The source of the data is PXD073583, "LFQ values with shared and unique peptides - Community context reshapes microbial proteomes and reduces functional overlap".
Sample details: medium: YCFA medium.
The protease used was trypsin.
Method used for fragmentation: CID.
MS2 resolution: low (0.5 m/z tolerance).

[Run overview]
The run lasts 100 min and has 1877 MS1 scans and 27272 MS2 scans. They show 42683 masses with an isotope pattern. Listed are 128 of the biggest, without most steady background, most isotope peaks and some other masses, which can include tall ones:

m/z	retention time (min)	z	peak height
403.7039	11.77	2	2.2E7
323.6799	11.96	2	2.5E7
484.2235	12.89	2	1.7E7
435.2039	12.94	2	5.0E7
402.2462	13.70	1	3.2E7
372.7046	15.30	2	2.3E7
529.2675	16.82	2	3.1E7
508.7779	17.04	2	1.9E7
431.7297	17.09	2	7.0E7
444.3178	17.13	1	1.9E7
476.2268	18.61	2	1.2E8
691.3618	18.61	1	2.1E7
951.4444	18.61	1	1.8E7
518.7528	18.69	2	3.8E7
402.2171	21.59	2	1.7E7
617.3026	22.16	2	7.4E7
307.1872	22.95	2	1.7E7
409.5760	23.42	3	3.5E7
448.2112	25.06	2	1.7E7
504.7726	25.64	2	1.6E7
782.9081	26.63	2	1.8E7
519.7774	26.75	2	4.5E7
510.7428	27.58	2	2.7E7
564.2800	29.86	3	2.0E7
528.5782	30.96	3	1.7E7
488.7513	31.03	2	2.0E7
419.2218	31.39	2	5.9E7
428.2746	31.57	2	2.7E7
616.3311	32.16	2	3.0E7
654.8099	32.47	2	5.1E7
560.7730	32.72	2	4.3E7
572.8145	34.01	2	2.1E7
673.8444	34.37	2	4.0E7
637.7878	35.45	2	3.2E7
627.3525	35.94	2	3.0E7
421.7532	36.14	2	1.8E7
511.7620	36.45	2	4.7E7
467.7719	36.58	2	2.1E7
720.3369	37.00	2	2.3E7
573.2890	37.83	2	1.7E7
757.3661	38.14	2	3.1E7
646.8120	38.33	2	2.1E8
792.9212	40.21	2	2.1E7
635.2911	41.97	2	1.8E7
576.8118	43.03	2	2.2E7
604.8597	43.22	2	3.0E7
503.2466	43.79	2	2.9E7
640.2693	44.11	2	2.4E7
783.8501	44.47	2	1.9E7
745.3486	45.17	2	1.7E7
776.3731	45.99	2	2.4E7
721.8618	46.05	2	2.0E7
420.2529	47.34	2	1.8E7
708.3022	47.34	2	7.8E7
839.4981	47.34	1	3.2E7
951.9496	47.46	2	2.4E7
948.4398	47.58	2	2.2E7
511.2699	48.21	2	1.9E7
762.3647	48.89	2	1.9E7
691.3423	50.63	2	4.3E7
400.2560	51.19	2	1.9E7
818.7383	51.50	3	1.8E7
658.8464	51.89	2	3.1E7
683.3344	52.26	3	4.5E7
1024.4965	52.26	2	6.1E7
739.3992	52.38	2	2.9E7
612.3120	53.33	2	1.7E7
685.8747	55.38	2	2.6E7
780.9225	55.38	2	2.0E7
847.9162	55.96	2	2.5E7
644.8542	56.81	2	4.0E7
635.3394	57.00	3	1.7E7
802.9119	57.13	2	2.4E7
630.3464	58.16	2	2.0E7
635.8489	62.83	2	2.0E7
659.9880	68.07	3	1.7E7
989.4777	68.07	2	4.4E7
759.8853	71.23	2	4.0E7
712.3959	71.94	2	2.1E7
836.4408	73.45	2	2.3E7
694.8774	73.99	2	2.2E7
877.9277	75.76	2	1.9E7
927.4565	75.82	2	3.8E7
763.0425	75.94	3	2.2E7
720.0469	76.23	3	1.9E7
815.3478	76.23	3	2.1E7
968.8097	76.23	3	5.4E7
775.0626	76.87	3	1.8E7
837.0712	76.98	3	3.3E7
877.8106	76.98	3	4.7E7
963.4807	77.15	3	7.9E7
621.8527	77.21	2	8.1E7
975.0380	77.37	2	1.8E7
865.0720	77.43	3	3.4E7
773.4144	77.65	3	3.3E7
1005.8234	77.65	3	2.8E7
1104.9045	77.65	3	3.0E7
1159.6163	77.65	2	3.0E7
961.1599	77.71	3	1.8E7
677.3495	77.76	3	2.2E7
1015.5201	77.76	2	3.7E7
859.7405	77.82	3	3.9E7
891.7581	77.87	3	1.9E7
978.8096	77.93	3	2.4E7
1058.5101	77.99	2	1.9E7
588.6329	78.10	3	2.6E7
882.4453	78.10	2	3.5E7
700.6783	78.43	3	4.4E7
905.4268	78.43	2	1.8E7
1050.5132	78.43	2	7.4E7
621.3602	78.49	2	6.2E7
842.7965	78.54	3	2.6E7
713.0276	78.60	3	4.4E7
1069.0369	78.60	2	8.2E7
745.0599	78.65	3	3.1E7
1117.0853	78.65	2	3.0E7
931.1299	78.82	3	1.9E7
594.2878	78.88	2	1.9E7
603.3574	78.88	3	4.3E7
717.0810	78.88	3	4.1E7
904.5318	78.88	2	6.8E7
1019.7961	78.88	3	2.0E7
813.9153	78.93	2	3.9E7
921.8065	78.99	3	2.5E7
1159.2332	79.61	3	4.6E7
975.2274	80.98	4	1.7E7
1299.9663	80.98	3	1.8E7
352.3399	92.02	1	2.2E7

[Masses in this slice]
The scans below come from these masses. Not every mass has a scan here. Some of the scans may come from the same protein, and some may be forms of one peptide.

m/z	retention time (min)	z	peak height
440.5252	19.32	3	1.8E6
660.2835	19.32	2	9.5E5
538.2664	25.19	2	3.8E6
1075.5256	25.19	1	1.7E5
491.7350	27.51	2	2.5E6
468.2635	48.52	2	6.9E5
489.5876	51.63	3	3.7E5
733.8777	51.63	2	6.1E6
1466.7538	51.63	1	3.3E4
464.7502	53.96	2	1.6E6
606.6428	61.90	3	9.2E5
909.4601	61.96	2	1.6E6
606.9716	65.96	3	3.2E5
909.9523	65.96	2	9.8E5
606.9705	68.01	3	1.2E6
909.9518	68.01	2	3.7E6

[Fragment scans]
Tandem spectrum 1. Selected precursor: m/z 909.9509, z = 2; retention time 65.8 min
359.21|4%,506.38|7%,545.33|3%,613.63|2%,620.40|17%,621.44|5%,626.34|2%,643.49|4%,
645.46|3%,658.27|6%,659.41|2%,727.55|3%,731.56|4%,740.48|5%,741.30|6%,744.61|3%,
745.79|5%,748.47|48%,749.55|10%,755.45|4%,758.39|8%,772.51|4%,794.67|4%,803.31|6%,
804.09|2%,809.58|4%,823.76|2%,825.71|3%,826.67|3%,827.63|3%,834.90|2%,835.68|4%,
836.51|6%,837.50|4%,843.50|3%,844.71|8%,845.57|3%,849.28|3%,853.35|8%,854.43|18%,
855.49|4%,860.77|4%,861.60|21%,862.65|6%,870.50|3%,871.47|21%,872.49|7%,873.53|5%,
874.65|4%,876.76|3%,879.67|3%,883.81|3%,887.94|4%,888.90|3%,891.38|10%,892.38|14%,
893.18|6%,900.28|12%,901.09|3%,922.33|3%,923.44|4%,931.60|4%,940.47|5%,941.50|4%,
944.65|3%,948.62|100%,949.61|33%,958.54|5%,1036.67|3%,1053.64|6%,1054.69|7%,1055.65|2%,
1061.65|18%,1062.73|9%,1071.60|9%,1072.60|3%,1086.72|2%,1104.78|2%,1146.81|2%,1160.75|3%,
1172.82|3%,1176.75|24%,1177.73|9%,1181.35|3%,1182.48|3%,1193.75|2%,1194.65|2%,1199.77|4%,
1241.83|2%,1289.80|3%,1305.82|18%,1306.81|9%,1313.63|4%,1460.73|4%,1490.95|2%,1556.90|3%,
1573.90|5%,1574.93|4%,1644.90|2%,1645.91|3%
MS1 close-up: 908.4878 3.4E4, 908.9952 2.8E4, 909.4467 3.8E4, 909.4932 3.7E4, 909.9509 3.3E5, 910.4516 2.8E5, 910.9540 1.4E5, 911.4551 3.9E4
Identified fragments: {"y4": 506.38, "y5": 620.40, "y5 13C": 621.44, "b6-NH3": 626.34, "b6": 643.49, "y6-NH3": 731.56, "b7-NH3": 741.30, "y6": 748.47, "y6 13C": 749.55, "b7": 758.39, "b8-NH3": 854.43, "b8-NH3 13C": 855.49, "y7": 861.60, "y7 13C": 862.65, "b8": 871.47, "b8 13C": 872.49, "y8-NH3": 931.60, "b9-H2O": 940.47, "y8": 948.62, "y8 13C": 949.61, "b9": 958.54, "b10-H2O": 1053.64, "y9": 1061.65, "y9 13C": 1062.73, "b10": 1071.60, "b10 13C": 1072.60, "y10": 1176.75, "y10 13C": 1177.73, "b11": 1199.77, "y11": 1305.82, "y11 13C": 1306.81, "b12": 1313.63, "b13": 1460.73, "b14-NH3": 1556.90, "b14": 1573.90, "b14 13C": 1574.93, "b15": 1644.90}
Match: VNN[Deamidated]GQEDISIQNFIAR
How sure: 90%
Also possible: VN[Deamidated]NGQEDISIQNFIAR 10%

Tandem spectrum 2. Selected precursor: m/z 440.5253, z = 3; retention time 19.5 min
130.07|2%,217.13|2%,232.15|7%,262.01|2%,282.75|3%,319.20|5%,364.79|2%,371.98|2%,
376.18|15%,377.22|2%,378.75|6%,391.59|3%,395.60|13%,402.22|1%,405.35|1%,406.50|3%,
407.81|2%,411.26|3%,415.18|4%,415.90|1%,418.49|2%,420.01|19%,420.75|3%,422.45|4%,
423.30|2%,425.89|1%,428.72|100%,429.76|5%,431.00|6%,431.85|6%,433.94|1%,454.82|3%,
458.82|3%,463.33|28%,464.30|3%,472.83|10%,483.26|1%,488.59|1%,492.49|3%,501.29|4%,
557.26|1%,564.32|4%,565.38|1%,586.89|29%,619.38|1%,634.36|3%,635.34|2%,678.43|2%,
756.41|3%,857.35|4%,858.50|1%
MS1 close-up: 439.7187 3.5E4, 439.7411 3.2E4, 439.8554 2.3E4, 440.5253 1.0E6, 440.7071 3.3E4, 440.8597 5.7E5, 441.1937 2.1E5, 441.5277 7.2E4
Identified fragments: {"y5^2": 232.15, "y6^2": 282.75, "y3": 319.20, "y4": 376.18, "y4 13C": 377.22, "b6^2": 378.75, "b7-H2O^2": 420.01, "b7^2": 428.72, "y5": 463.33, "y5 13C": 464.30, "b8^2": 472.83, "b9^2": 501.29, "y6": 564.32, "y6 13C": 565.38, "b6": 756.41, "b7": 857.35, "b7 13C": 858.50}
Match: STHDEWTSGGSR
How sure: 90%

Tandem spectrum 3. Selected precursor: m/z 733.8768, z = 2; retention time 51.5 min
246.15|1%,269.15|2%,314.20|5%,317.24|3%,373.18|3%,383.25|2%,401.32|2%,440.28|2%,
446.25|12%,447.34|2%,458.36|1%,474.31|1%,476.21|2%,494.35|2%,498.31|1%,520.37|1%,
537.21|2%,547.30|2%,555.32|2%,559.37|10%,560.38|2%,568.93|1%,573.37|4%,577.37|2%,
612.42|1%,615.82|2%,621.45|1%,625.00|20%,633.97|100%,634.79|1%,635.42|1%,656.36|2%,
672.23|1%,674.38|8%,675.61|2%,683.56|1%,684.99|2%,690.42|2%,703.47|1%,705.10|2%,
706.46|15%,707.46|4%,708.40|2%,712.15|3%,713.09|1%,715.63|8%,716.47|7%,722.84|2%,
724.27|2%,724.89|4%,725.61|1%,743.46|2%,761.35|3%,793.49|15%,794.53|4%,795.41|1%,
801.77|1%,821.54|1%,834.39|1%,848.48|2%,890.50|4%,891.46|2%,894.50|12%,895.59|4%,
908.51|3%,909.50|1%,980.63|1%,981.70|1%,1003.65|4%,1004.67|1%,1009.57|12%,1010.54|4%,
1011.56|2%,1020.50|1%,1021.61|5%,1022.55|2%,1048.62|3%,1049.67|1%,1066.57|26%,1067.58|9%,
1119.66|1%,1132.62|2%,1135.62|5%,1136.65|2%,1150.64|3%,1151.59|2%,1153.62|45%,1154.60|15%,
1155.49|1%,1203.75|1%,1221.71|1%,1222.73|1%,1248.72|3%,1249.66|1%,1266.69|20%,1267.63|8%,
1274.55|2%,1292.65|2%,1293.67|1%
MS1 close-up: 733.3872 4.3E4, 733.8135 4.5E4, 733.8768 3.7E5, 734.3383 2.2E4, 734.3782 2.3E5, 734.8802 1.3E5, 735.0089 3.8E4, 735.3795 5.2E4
Identified fragments: {"b3": 314.20, "y3": 317.24, "b4": 401.32, "b5-H2O": 440.28, "y4": 446.25, "y4 13C": 447.34, "y5": 559.37, "y5 13C": 560.38, "b6": 573.37, "y11^2": 577.37, "y12-H2O^2": 625.00, "y12^2": 633.97, "b7-H2O": 656.36, "b7": 674.38, "y6": 706.46, "y6 13C": 707.46, "precursor-H2O^2": 724.89, "b8": 761.35, "y7": 793.49, "y7 13C": 794.53, "b9-H2O": 890.50, "b9-H2O 13C": 891.46, "y8": 894.50, "y8 13C": 895.59, "b9": 908.51, "b9 13C": 909.50, "b10-H2O": 1003.65, "b10-H2O 13C": 1004.67, "y9": 1009.57, "y9 13C": 1010.54, "b10": 1021.61, "b10 13C": 1022.55, "y10-H2O": 1048.62, "y10-H2O 13C": 1049.67, "y10": 1066.57, "y10 13C": 1067.58, "b11-H2O": 1132.62, "y11-H2O": 1135.62, "b11": 1150.64, "b11 13C": 1151.59, "y11": 1153.62, "y11 13C": 1154.60, "y12-H2O": 1248.72, "y12": 1266.69, "y12 13C": 1267.63}
Match: TVISGDTSFIEAAR
How sure: 99%

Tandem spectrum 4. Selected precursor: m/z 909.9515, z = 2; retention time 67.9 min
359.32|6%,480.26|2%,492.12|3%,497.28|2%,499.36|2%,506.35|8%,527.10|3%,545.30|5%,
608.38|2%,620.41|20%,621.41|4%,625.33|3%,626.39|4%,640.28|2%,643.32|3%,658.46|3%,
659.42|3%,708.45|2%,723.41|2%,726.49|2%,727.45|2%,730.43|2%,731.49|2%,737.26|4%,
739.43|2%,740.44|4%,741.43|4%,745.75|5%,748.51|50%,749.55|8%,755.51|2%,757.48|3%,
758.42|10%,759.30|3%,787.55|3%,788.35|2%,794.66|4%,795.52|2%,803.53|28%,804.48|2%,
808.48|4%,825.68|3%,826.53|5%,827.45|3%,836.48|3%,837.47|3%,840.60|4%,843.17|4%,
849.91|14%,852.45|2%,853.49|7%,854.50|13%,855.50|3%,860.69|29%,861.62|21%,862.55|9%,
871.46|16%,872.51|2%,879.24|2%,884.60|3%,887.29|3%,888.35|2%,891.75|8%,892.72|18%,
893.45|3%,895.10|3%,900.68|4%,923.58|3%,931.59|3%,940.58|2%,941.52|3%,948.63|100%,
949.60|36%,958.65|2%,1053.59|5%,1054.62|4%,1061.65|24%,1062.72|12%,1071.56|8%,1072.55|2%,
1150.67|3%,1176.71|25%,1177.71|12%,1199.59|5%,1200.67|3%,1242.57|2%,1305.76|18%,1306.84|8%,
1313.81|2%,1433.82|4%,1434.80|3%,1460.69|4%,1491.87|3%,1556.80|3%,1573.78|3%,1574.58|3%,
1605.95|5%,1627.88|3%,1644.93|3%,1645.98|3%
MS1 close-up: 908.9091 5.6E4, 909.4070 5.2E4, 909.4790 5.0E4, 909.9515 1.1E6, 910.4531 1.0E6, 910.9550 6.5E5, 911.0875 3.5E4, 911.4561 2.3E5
Same precursor as scan 1, but 2 min later. Shared peaks include scan 1's y4, y5, y6, y7, y8, y9, y10 and y11.
Identified fragments: {"y3": 359.32, "b5-NH3": 497.28, "y4": 506.35, "y5": 620.41, "y5 13C": 621.41, "b6-H2O": 625.33, "b6-NH3": 626.39, "b6": 643.32, "y6-NH3": 731.49, "b7-H2O": 740.44, "y6": 748.51, "y6 13C": 749.55, "b7": 758.42, "b7 13C": 759.30, "y14^2": 803.53, "b8-H2O": 853.49, "b8-NH3": 854.50, "b8-NH3 13C": 855.50, "y15^2": 860.69, "y7": 861.62, "y7 13C": 862.55, "b8": 871.46, "b8 13C": 872.51, "y8-NH3": 931.59, "b9-NH3": 941.52, "y8": 948.63, "y8 13C": 949.60, "b10-H2O": 1053.59, "y9": 1061.65, "y9 13C": 1062.72, "b10": 1071.56, "b10 13C": 1072.55, "y10": 1176.71, "y10 13C": 1177.71, "b11": 1199.59, "b11 13C": 1200.67, "y11": 1305.76, "y11 13C": 1306.84, "b12": 1313.81, "y12": 1433.82, "y12 13C": 1434.80, "b13": 1460.69, "b14-NH3": 1556.80, "b14": 1573.78, "y14": 1605.95, "b15-NH3": 1627.88, "b15": 1644.93, "b15 13C": 1645.98}
Match: VNN[Deamidated]GQEDISIQNFIAR
How sure: 90%
Also possible: VNNGQ[Deamidated]EDISIQNFIAR 5%

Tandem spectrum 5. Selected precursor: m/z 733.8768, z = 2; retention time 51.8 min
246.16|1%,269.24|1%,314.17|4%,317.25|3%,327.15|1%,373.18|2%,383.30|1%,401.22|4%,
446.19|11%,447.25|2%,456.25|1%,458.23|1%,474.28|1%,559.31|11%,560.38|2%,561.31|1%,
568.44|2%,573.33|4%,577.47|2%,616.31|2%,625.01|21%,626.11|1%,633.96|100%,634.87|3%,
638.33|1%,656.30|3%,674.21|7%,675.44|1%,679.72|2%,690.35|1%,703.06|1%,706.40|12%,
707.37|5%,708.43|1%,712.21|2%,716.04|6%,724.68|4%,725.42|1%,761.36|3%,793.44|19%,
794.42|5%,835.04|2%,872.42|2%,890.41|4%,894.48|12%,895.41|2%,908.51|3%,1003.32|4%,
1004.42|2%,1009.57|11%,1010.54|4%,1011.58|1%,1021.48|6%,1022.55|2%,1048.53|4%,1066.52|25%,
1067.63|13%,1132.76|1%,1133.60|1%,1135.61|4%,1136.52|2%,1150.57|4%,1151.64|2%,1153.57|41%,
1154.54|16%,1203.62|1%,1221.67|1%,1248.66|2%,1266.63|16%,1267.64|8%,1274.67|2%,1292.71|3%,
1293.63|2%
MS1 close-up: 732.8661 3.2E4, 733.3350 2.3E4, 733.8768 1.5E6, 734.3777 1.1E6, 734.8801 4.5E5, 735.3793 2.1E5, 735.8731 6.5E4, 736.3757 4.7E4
The same precursor as scan 3 and at about the same time. The peaks in common include scan 3's y6, y7, y8, y9, y10, y11, y12 and y12^2.
Identified fragments: {"y2": 246.16, "b3": 314.17, "y3": 317.25, "a4": 373.18, "b4": 401.22, "y4": 446.19, "y4 13C": 447.25, "y5": 559.31, "y5 13C": 560.38, "b6": 573.33, "y12-H2O^2": 625.01, "y12^2": 633.96, "b7-H2O": 656.30, "y6": 706.40, "y6 13C": 707.37, "b8": 761.36, "y7": 793.44, "y7 13C": 794.42, "b9-H2O": 890.41, "y8": 894.48, "y8 13C": 895.41, "b9": 908.51, "y9": 1009.57, "y9 13C": 1010.54, "b10": 1021.48, "b10 13C": 1022.55, "y10-H2O": 1048.53, "y10": 1066.52, "y10 13C": 1067.63, "y11-H2O": 1135.61, "b11": 1150.57, "b11 13C": 1151.64, "y11": 1153.57, "y11 13C": 1154.54, "y12": 1266.63, "y12 13C": 1267.64, "b13-H2O": 1274.67, "b13": 1292.71, "b13 13C": 1293.63}
Match: TVISGDTSFIEAAR
How sure: 99%

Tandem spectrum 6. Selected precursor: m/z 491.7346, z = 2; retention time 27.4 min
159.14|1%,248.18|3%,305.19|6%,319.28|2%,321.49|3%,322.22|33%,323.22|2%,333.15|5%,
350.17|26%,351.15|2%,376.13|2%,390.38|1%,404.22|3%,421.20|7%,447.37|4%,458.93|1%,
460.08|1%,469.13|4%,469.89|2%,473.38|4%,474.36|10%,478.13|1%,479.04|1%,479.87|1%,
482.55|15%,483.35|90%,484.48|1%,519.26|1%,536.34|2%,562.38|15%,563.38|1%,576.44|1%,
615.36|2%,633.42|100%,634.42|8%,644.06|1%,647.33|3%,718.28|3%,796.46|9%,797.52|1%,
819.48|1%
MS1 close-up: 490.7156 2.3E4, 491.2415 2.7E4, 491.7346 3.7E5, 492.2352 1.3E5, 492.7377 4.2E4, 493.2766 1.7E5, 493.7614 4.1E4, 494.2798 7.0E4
Identified fragments: {"y2": 248.18, "y3": 319.28, "a2": 322.22, "b2-NH3": 333.15, "b2": 350.17, "b2 13C": 351.15, "b3-NH3": 404.22, "b3": 421.20, "y5": 447.37, "precursor-H2O^2": 482.55, "y6": 562.38, "y6 13C": 563.38, "y7": 633.42, "y7 13C": 634.42, "b6-NH3": 647.33, "b7-NH3": 718.28, "y8": 796.46, "y8 13C": 797.52}
Match: WYAN[Deamidated]GAATK
How sure: 99%

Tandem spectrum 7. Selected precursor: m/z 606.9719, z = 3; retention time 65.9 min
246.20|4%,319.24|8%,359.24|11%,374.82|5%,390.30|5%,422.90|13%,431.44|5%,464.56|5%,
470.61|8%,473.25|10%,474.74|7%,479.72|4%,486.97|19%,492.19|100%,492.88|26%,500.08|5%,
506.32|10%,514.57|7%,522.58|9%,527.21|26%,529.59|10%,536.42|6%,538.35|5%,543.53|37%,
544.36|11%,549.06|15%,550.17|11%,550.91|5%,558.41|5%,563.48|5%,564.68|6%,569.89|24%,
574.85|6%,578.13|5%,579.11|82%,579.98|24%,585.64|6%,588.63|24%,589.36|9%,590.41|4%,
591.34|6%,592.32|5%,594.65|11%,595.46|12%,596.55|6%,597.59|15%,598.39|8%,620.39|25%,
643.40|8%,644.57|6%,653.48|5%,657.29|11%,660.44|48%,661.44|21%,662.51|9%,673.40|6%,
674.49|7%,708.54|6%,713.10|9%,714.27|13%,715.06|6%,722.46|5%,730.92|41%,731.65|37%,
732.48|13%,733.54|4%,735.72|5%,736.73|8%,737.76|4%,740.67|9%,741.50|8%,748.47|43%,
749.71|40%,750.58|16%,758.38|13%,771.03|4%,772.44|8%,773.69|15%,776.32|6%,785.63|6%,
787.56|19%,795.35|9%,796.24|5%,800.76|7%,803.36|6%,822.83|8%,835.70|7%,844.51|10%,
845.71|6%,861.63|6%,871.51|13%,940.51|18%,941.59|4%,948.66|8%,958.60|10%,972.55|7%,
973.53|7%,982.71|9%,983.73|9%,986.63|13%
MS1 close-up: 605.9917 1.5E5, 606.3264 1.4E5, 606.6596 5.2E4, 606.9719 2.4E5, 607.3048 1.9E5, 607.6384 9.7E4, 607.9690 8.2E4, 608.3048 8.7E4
The same neutral mass as scan 4, at another charge, but 2 min earlier. The peaks in common include scan 4's b7, b8, y3, y4, y5, y6, y7 and y8.
Identified fragments: {"y2": 246.20, "y3": 359.24, "y4": 506.32, "y5": 620.39, "b6": 643.40, "y11^2": 653.48, "b12^2": 657.29, "b13^2": 730.92, "y6": 748.47, "b7": 758.38, "b14^2": 787.56, "y7-NH3": 844.51, "y7": 861.63, "b8": 871.51, "y8": 948.66, "b9": 958.60}
Match: VNN[Deamidated]GQEDISIQNFIAR
How sure: 80%
Also possible: VN[Deamidated]NGQEDISIQNFIAR 10%; VNNGQ[Deamidated]EDISIQNFIAR 5%

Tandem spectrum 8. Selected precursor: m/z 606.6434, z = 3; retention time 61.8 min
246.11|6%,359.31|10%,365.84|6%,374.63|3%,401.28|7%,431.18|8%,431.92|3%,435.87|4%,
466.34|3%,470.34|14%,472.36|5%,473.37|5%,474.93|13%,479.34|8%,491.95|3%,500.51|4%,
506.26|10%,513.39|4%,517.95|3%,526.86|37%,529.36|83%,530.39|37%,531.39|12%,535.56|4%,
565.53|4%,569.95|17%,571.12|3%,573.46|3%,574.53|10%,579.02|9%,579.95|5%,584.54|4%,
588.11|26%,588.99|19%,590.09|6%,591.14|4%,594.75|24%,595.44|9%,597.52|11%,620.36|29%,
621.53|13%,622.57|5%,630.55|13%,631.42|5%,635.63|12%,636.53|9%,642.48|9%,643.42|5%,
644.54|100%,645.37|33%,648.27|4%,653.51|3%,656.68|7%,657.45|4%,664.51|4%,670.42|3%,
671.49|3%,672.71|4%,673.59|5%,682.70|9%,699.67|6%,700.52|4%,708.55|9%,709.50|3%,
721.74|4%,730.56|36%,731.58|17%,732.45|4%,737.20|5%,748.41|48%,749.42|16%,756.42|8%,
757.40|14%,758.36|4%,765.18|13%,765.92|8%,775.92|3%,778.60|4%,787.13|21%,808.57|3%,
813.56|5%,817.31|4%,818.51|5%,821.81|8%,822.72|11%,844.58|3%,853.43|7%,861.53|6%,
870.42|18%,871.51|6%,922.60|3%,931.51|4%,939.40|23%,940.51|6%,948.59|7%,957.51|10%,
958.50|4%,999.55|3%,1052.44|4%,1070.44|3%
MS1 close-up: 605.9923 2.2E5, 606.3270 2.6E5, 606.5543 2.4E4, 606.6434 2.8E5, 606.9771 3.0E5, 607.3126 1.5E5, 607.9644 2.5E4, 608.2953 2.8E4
Relative to scan 1, this peptide measures about 0.98 Da lighter. Shared peaks include that scan's y4, y5, y6, y7 and y8.
Identified fragments: {"y2": 246.11, "y3": 359.31, "b9-H2O^2": 470.34, "y8^2": 474.93, "y4": 506.26, "b5": 513.39, "b10-H2O^2": 526.86, "y5": 620.36, "y5 13C": 621.53, "b6": 642.48, "b6 13C": 643.42, "y11-H2O^2": 644.54, "y12-H2O^2": 708.55, "b13^2": 730.56, "y6": 748.41, "y6 13C": 749.42, "b7": 757.40, "b7 13C": 758.36, "b14^2": 787.13, "b15^2": 822.72, "y7": 861.53, "b8": 870.42, "b8 13C": 871.51, "b9-H2O": 939.40, "b9-H2O 13C": 940.51, "y8": 948.59, "b9": 957.51, "b9 13C": 958.50, "b10": 1070.44}
Match: VNNGQEDISIQNFIAR
How sure: 99%

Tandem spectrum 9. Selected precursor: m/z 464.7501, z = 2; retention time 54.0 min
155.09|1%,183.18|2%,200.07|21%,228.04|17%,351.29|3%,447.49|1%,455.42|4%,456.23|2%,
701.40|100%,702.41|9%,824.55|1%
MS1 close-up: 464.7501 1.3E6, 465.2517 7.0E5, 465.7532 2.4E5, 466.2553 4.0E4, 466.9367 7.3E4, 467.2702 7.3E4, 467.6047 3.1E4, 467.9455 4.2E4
Identified fragments: {"a2": 200.07, "b2": 228.04, "y5^2": 351.29, "b4-NH3": 455.42, "b4-NH3 13C": 456.23, "y5": 701.40, "y5 13C": 702.41}
Match: NIPFYFK
How sure: 55%

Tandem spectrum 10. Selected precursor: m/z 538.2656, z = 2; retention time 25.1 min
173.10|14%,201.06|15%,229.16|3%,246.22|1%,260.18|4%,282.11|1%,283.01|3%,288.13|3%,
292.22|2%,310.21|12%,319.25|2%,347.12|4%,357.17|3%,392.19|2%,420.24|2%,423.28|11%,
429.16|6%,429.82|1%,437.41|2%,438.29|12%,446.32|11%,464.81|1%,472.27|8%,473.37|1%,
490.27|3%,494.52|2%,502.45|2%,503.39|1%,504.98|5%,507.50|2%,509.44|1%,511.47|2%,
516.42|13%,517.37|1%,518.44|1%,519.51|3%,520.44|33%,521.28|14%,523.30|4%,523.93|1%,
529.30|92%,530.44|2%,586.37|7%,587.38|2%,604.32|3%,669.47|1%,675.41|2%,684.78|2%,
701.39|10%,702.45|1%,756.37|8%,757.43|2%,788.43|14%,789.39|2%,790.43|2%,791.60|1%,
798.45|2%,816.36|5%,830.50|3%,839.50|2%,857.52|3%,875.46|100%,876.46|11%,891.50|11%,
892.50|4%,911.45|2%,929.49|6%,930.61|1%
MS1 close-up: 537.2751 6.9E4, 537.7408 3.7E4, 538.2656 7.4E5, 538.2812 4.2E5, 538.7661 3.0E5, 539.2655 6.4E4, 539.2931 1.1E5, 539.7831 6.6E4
Identified fragments: {"a2": 173.10, "b2": 201.06, "b3": 288.13, "y8^2": 438.29, "y4 or b5-H2O": 472.27, "b5": 490.27, "precursor-H2O^2": 529.30, "b6": 604.32, "y6 or b7": 701.39, "y7": 788.43, "y7 13C": 789.39, "b8": 816.36, "y8-H2O": 857.52, "y8": 875.46, "y8 13C": 876.46, "b9-H2O": 911.45, "b9": 929.49, "b9 13C": 930.61}
Match: SLSSDNPDLK
How sure: 99%

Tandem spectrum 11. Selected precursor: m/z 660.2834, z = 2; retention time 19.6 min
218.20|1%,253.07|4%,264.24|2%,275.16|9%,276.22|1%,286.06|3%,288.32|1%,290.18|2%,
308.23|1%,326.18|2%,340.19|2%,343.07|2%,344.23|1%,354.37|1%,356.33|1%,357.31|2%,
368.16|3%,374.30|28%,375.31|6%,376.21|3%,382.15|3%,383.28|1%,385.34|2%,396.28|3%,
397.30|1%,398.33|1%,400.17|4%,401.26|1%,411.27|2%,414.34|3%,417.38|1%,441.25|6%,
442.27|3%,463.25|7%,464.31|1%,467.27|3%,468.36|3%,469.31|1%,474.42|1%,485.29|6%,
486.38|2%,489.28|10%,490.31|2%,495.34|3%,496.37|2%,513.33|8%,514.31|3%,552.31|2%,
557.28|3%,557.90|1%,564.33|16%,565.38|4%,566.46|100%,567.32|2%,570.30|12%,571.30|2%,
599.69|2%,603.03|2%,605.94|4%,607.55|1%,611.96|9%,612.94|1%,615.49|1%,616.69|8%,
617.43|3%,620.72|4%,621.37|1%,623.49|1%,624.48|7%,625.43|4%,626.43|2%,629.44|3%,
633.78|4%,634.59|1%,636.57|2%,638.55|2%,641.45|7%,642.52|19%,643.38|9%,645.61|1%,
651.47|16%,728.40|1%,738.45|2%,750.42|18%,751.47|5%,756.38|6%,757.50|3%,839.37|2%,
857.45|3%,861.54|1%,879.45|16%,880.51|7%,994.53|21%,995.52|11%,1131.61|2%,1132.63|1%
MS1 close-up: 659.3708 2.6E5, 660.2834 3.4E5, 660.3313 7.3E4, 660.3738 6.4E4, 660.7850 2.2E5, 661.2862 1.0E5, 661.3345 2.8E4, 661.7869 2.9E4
The same neutral mass as scan 2, in a different charge state and at about the same time. Recurring here: scan 2's b6, b7, y5 and y6.
Identified fragments: {"b4": 441.25, "y5": 463.25, "y5 13C": 464.31, "y6": 564.33, "y6 13C": 565.38, "y10^2": 566.46, "b5": 570.30, "b5 13C": 571.30, "precursor-H2O^2": 651.47, "y7": 750.42, "y7 13C": 751.47, "b6": 756.38, "b6 13C": 757.50, "b7": 857.45, "y8": 879.45, "y8 13C": 880.51, "y9": 994.53, "y9 13C": 995.52}
Match: STHDEWTSGGSR
How sure: 99%

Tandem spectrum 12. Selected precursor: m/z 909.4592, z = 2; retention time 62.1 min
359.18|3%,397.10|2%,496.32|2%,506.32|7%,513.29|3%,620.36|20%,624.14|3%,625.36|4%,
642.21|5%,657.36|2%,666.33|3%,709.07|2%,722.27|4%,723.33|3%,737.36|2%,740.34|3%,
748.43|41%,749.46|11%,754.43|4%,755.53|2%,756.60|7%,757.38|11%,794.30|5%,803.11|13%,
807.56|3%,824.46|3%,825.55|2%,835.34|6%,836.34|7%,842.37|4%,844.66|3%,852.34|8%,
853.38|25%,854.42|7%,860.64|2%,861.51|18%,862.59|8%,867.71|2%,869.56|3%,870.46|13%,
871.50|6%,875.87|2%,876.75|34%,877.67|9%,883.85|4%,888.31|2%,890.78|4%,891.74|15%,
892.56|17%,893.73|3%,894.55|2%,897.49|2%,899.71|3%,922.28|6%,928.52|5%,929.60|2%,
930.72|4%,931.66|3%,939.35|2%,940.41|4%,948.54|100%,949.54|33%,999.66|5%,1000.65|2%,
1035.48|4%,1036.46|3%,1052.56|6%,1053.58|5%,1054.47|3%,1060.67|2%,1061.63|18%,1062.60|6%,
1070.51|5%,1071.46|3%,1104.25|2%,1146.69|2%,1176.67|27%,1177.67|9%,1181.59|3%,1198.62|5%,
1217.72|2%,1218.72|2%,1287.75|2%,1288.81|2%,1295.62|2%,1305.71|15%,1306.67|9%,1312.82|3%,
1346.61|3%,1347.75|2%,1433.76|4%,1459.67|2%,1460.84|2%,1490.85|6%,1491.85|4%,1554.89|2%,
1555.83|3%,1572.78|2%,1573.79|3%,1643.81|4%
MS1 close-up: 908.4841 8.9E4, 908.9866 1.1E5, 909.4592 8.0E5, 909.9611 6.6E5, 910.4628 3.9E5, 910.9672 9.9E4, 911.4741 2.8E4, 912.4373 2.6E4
The same neutral mass as scan 8, at another charge and at about the same time. Shared peaks include scan 8's b8, b10, y3, y4, y5, y6, y7 and y8.
Identified fragments: {"y3": 359.18, "b5-NH3": 496.32, "y4": 506.32, "b5": 513.29, "y5": 620.36, "b6-NH3": 625.36, "b6": 642.21, "b7-NH3": 740.34, "y6": 748.43, "y6 13C": 749.46, "b7": 757.38, "y14^2": 803.11, "a8": 842.37, "b8-H2O": 852.34, "b8-NH3": 853.38, "b8-NH3 13C": 854.42, "y7": 861.51, "y7 13C": 862.59, "b8": 870.46, "b8 13C": 871.50, "b9-H2O": 939.35, "b9-NH3": 940.41, "y8": 948.54, "y8 13C": 949.54, "b10-H2O": 1052.56, "y9": 1061.63, "y9 13C": 1062.60, "b10": 1070.51, "b10 13C": 1071.46, "y10": 1176.67, "y10 13C": 1177.67, "b11-NH3": 1181.59, "b11": 1198.62, "y11-H2O": 1287.75, "b12-NH3": 1295.62, "y11": 1305.71, "y11 13C": 1306.67, "y12": 1433.76, "b13": 1459.67, "b13 13C": 1460.84, "y13": 1490.85, "y13 13C": 1491.85, "b14-NH3": 1555.83, "b14": 1572.78, "b14 13C": 1573.79, "b15": 1643.81}
Match: VNNGQEDISIQNFIAR
How sure: 99%

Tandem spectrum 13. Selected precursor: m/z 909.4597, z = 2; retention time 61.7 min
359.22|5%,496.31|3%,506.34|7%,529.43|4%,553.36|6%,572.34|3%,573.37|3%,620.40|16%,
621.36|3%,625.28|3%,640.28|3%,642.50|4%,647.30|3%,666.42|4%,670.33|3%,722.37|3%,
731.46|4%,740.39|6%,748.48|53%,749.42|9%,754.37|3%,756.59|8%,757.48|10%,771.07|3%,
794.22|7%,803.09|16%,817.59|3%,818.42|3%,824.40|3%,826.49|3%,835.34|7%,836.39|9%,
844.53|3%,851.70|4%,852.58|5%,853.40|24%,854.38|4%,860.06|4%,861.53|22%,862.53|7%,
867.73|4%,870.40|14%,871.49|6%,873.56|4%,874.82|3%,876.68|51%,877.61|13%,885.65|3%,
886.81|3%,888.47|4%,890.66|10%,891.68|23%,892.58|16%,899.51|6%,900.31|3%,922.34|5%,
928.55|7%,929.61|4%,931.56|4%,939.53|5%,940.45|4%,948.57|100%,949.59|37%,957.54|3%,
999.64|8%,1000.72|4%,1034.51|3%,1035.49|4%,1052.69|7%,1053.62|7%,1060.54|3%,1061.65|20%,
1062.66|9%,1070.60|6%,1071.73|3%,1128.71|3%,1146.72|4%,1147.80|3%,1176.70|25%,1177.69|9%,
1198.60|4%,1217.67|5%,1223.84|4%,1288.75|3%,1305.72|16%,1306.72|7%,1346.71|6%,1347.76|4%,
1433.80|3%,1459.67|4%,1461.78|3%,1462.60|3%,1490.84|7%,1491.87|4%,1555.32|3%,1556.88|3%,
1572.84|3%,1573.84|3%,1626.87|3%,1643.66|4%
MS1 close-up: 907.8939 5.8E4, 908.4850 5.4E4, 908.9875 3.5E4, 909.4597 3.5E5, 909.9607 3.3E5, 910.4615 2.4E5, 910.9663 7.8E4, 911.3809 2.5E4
The same precursor as scan 12 and at about the same time. Shared peaks include scan 12's y7, y8, y9, y10, y11, y12, y13 and y14^2.
Identified fragments: {"y3": 359.22, "b5-NH3": 496.31, "y4": 506.34, "y5": 620.40, "y5 13C": 621.36, "b6-NH3": 625.28, "y6-NH3": 731.46, "b7-NH3": 740.39, "y6": 748.48, "y6 13C": 749.42, "b7": 757.48, "y14^2": 803.09, "y7-NH3": 844.53, "b8-NH3": 853.40, "b8-NH3 13C": 854.38, "y7": 861.53, "y7 13C": 862.53, "b8": 870.40, "b8 13C": 871.49, "y8-NH3": 931.56, "b9-H2O": 939.53, "y8": 948.57, "y8 13C": 949.59, "b9": 957.54, "b10-NH3": 1053.62, "y9": 1061.65, "y9 13C": 1062.66, "b10": 1070.60, "b10 13C": 1071.73, "y10": 1176.70, "y10 13C": 1177.69, "b11": 1198.60, "y11-NH3": 1288.75, "y11": 1305.72, "y11 13C": 1306.72, "y12": 1433.80, "b13": 1459.67, "y13": 1490.84, "y13 13C": 1491.87, "b14": 1572.84, "b14 13C": 1573.84, "b15-NH3": 1626.87}
Match: VNNGQEDISIQNFIAR
How sure: 99%

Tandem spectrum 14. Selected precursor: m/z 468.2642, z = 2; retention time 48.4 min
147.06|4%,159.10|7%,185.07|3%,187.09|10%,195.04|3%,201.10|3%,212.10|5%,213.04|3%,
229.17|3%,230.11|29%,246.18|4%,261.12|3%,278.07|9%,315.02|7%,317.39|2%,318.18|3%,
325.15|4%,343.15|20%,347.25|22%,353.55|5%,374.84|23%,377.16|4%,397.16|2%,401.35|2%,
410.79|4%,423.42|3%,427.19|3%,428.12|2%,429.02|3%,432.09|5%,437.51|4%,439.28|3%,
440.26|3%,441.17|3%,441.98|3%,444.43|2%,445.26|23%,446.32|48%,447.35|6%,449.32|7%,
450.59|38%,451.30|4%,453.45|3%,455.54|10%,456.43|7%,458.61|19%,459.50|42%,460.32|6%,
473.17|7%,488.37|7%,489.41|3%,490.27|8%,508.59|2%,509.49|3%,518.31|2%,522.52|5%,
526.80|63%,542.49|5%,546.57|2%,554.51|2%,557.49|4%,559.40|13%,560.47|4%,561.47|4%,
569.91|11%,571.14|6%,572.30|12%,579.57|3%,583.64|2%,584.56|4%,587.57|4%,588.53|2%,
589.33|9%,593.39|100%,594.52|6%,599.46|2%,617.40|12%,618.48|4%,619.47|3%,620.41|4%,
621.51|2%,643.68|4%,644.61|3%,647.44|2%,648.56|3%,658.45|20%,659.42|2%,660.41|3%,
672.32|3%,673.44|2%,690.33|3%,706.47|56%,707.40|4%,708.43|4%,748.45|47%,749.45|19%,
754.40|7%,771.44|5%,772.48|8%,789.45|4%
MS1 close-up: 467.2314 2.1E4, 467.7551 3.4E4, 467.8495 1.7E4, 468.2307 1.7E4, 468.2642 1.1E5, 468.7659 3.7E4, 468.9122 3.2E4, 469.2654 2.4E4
Identified fragments: {"y1": 147.06, "b2-H2O": 212.10, "y2-NH3": 229.17, "b2": 230.11, "y2": 246.18, "b3-H2O": 325.15, "b3": 343.15, "y3": 347.25, "y4": 446.32, "y4 13C": 447.35, "precursor-H2O^2": 459.50, "b4": 490.27, "b5-NH3": 572.30, "b5": 589.33, "y5": 593.39, "y5 13C": 594.52, "b6-H2O": 672.32, "b6": 690.33, "y6": 706.47, "y6 13C": 707.40, "b7-H2O": 771.44, "b7": 789.45}
Match: DNLFVTVK
How sure: 99%

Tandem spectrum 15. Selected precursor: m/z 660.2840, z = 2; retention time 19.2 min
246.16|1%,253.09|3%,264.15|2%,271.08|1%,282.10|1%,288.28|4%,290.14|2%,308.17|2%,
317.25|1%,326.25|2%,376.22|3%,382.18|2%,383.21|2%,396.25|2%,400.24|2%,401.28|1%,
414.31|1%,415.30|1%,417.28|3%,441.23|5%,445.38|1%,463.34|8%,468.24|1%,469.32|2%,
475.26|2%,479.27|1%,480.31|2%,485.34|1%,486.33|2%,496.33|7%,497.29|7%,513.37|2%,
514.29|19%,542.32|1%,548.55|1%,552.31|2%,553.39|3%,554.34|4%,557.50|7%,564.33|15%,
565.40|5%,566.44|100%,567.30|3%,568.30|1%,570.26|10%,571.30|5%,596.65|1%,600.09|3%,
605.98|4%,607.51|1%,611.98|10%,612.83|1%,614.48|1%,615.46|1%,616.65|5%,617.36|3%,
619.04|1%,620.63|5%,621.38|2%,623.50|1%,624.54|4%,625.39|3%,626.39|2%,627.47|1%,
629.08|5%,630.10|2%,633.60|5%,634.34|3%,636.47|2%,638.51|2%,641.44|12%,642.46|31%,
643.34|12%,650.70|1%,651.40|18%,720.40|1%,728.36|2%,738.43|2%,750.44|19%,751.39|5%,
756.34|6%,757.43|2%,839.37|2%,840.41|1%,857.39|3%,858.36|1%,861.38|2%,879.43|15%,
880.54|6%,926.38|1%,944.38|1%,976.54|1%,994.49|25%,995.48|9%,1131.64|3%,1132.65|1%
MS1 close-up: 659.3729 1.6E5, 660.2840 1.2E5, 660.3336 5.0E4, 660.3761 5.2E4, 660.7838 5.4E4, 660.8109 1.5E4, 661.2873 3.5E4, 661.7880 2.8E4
The same neutral mass as scan 2, in a different charge state and at about the same time. Shared peaks include that scan's b6, b7, y4, y5 and y6.
Identified fragments: {"b3": 326.25, "y4": 376.22, "b4": 441.23, "y5": 463.34, "b5-H2O": 552.31, "y6": 564.33, "y6 13C": 565.40, "y10^2": 566.44, "b5": 570.26, "precursor-H2O^2": 651.40, "y7": 750.44, "y7 13C": 751.39, "b6": 756.34, "b6 13C": 757.43, "b7": 857.39, "b7 13C": 858.36, "y8": 879.43, "y8 13C": 880.54, "y9": 994.49, "y9 13C": 995.48, "y10": 1131.64, "y10 13C": 1132.65}
Match: STHDEWTSGGSR
How sure: 99%

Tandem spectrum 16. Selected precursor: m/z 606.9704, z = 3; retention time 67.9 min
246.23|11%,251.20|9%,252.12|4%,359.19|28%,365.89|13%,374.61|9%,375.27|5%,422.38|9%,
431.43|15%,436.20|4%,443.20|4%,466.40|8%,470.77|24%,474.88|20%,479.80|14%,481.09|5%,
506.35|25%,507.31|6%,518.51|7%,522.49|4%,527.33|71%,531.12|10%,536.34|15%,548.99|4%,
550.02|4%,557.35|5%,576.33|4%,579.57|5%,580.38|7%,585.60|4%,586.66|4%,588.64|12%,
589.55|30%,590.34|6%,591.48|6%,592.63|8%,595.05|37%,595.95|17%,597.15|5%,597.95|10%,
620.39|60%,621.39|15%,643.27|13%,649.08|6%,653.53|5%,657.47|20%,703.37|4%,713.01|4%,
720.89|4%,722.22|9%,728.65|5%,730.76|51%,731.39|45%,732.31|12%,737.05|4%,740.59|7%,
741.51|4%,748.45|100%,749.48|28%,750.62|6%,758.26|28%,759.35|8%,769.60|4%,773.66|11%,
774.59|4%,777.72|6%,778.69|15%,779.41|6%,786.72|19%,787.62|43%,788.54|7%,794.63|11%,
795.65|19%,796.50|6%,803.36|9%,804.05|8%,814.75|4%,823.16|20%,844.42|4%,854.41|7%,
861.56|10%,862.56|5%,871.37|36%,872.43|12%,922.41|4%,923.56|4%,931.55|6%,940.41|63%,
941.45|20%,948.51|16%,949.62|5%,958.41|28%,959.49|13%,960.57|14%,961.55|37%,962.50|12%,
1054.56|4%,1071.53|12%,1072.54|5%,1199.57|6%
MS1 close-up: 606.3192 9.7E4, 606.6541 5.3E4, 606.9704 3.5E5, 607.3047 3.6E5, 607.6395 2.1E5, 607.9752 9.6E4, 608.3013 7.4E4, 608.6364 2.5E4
The same neutral mass as scan 4, in a different charge state and at about the same time. Shared peaks include scan 4's b11, y3, y4, y5, y6, y7, y8 and y14^2.
Identified fragments: {"y2": 246.23, "y3": 359.19, "y7^2": 431.43, "b8^2": 436.20, "b9-H2O^2": 470.77, "y8^2": 474.88, "b9^2": 479.80, "y4": 506.35, "y4 13C": 507.31, "b10-H2O^2": 527.33, "b10^2": 536.34, "y5": 620.39, "y5 13C": 621.39, "b6": 643.27, "y11^2": 653.53, "b12^2": 657.47, "b13^2": 730.76, "y6": 748.45, "y6 13C": 749.48, "b7": 758.26, "b7 13C": 759.35, "b14^2": 787.62, "y14^2": 803.36, "b15^2": 823.16, "y7-NH3": 844.42, "y7": 861.56, "y7 13C": 862.56, "b8": 871.37, "b8 13C": 872.43, "y8-NH3": 931.55, "b9-H2O": 940.41, "b9-H2O 13C": 941.45, "y8": 948.51, "y8 13C": 949.62, "b9": 958.41, "b9 13C": 959.49, "b10": 1071.53, "b10 13C": 1072.54, "b11": 1199.57}
Match: VNN[Deamidated]GQEDISIQNFIAR
How sure: 85%
Also possible: VN[Deamidated]NGQEDISIQNFIAR 5%; VNNGQ[Deamidated]EDISIQNFIAR 5%

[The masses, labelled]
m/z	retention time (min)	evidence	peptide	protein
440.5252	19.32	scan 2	STHDEWTSGGSR	Condensation domain-containing protein (A0A1M5ZDZ8)
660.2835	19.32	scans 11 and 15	STHDEWTSGGSR	Condensation domain-containing protein (A0A1M5ZDZ8)
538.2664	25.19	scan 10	SLSSDNPDLK	Condensation domain-containing protein (A0A1M5ZDZ8)
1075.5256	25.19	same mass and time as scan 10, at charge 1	SLSSDNPDLK	Condensation domain-containing protein (A0A1M5ZDZ8)
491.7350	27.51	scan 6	WYAN[Deamidated]GAATK	Condensation domain-containing protein (A0A1M5ZDZ8)
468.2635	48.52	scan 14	DNLFVTVK	Condensation domain-containing protein (A0A1M5ZDZ8)
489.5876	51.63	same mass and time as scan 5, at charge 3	TVISGDTSFIEAAR	Condensation domain-containing protein (A0A1M5ZDZ8)
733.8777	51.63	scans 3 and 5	TVISGDTSFIEAAR	Condensation domain-containing protein (A0A1M5ZDZ8)
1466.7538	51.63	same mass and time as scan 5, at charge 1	TVISGDTSFIEAAR	Condensation domain-containing protein (A0A1M5ZDZ8)
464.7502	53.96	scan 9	NIPFYFK (uncertain)	Condensation domain-containing protein (A0A1M5ZDZ8), if the peptide is right
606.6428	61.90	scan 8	VNNGQEDISIQNFIAR	Condensation domain-containing protein (A0A1M5ZDZ8)
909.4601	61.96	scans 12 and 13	VNNGQEDISIQNFIAR	Condensation domain-containing protein (A0A1M5ZDZ8)
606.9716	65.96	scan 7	VNN[Deamidated]GQEDISIQNFIAR (site uncertain)	Condensation domain-containing protein (A0A1M5ZDZ8)
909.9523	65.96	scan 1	VNN[Deamidated]GQEDISIQNFIAR (site uncertain)	Condensation domain-containing protein (A0A1M5ZDZ8)
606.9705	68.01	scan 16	VNN[Deamidated]GQEDISIQNFIAR (site uncertain)	Condensation domain-containing protein (A0A1M5ZDZ8)
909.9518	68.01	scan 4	VNN[Deamidated]GQEDISIQNFIAR (site uncertain)	Condensation domain-containing protein (A0A1M5ZDZ8)

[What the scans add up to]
- Scans 1, 2, 3, 4, 5, 6, 7, 8, 10, 11, 12, 13, 14, 15 and 16: 6 peptides of Condensation domain-containing protein (SAMN02745229_02180, A0A1M5ZDZ8, Butyrivibrio fibrisolvens). These scans cover residues 236-243, 281-296, 298-309, 317-330, 377-386 and 394-402 of its 461 residues. Scan 9 may belong here too.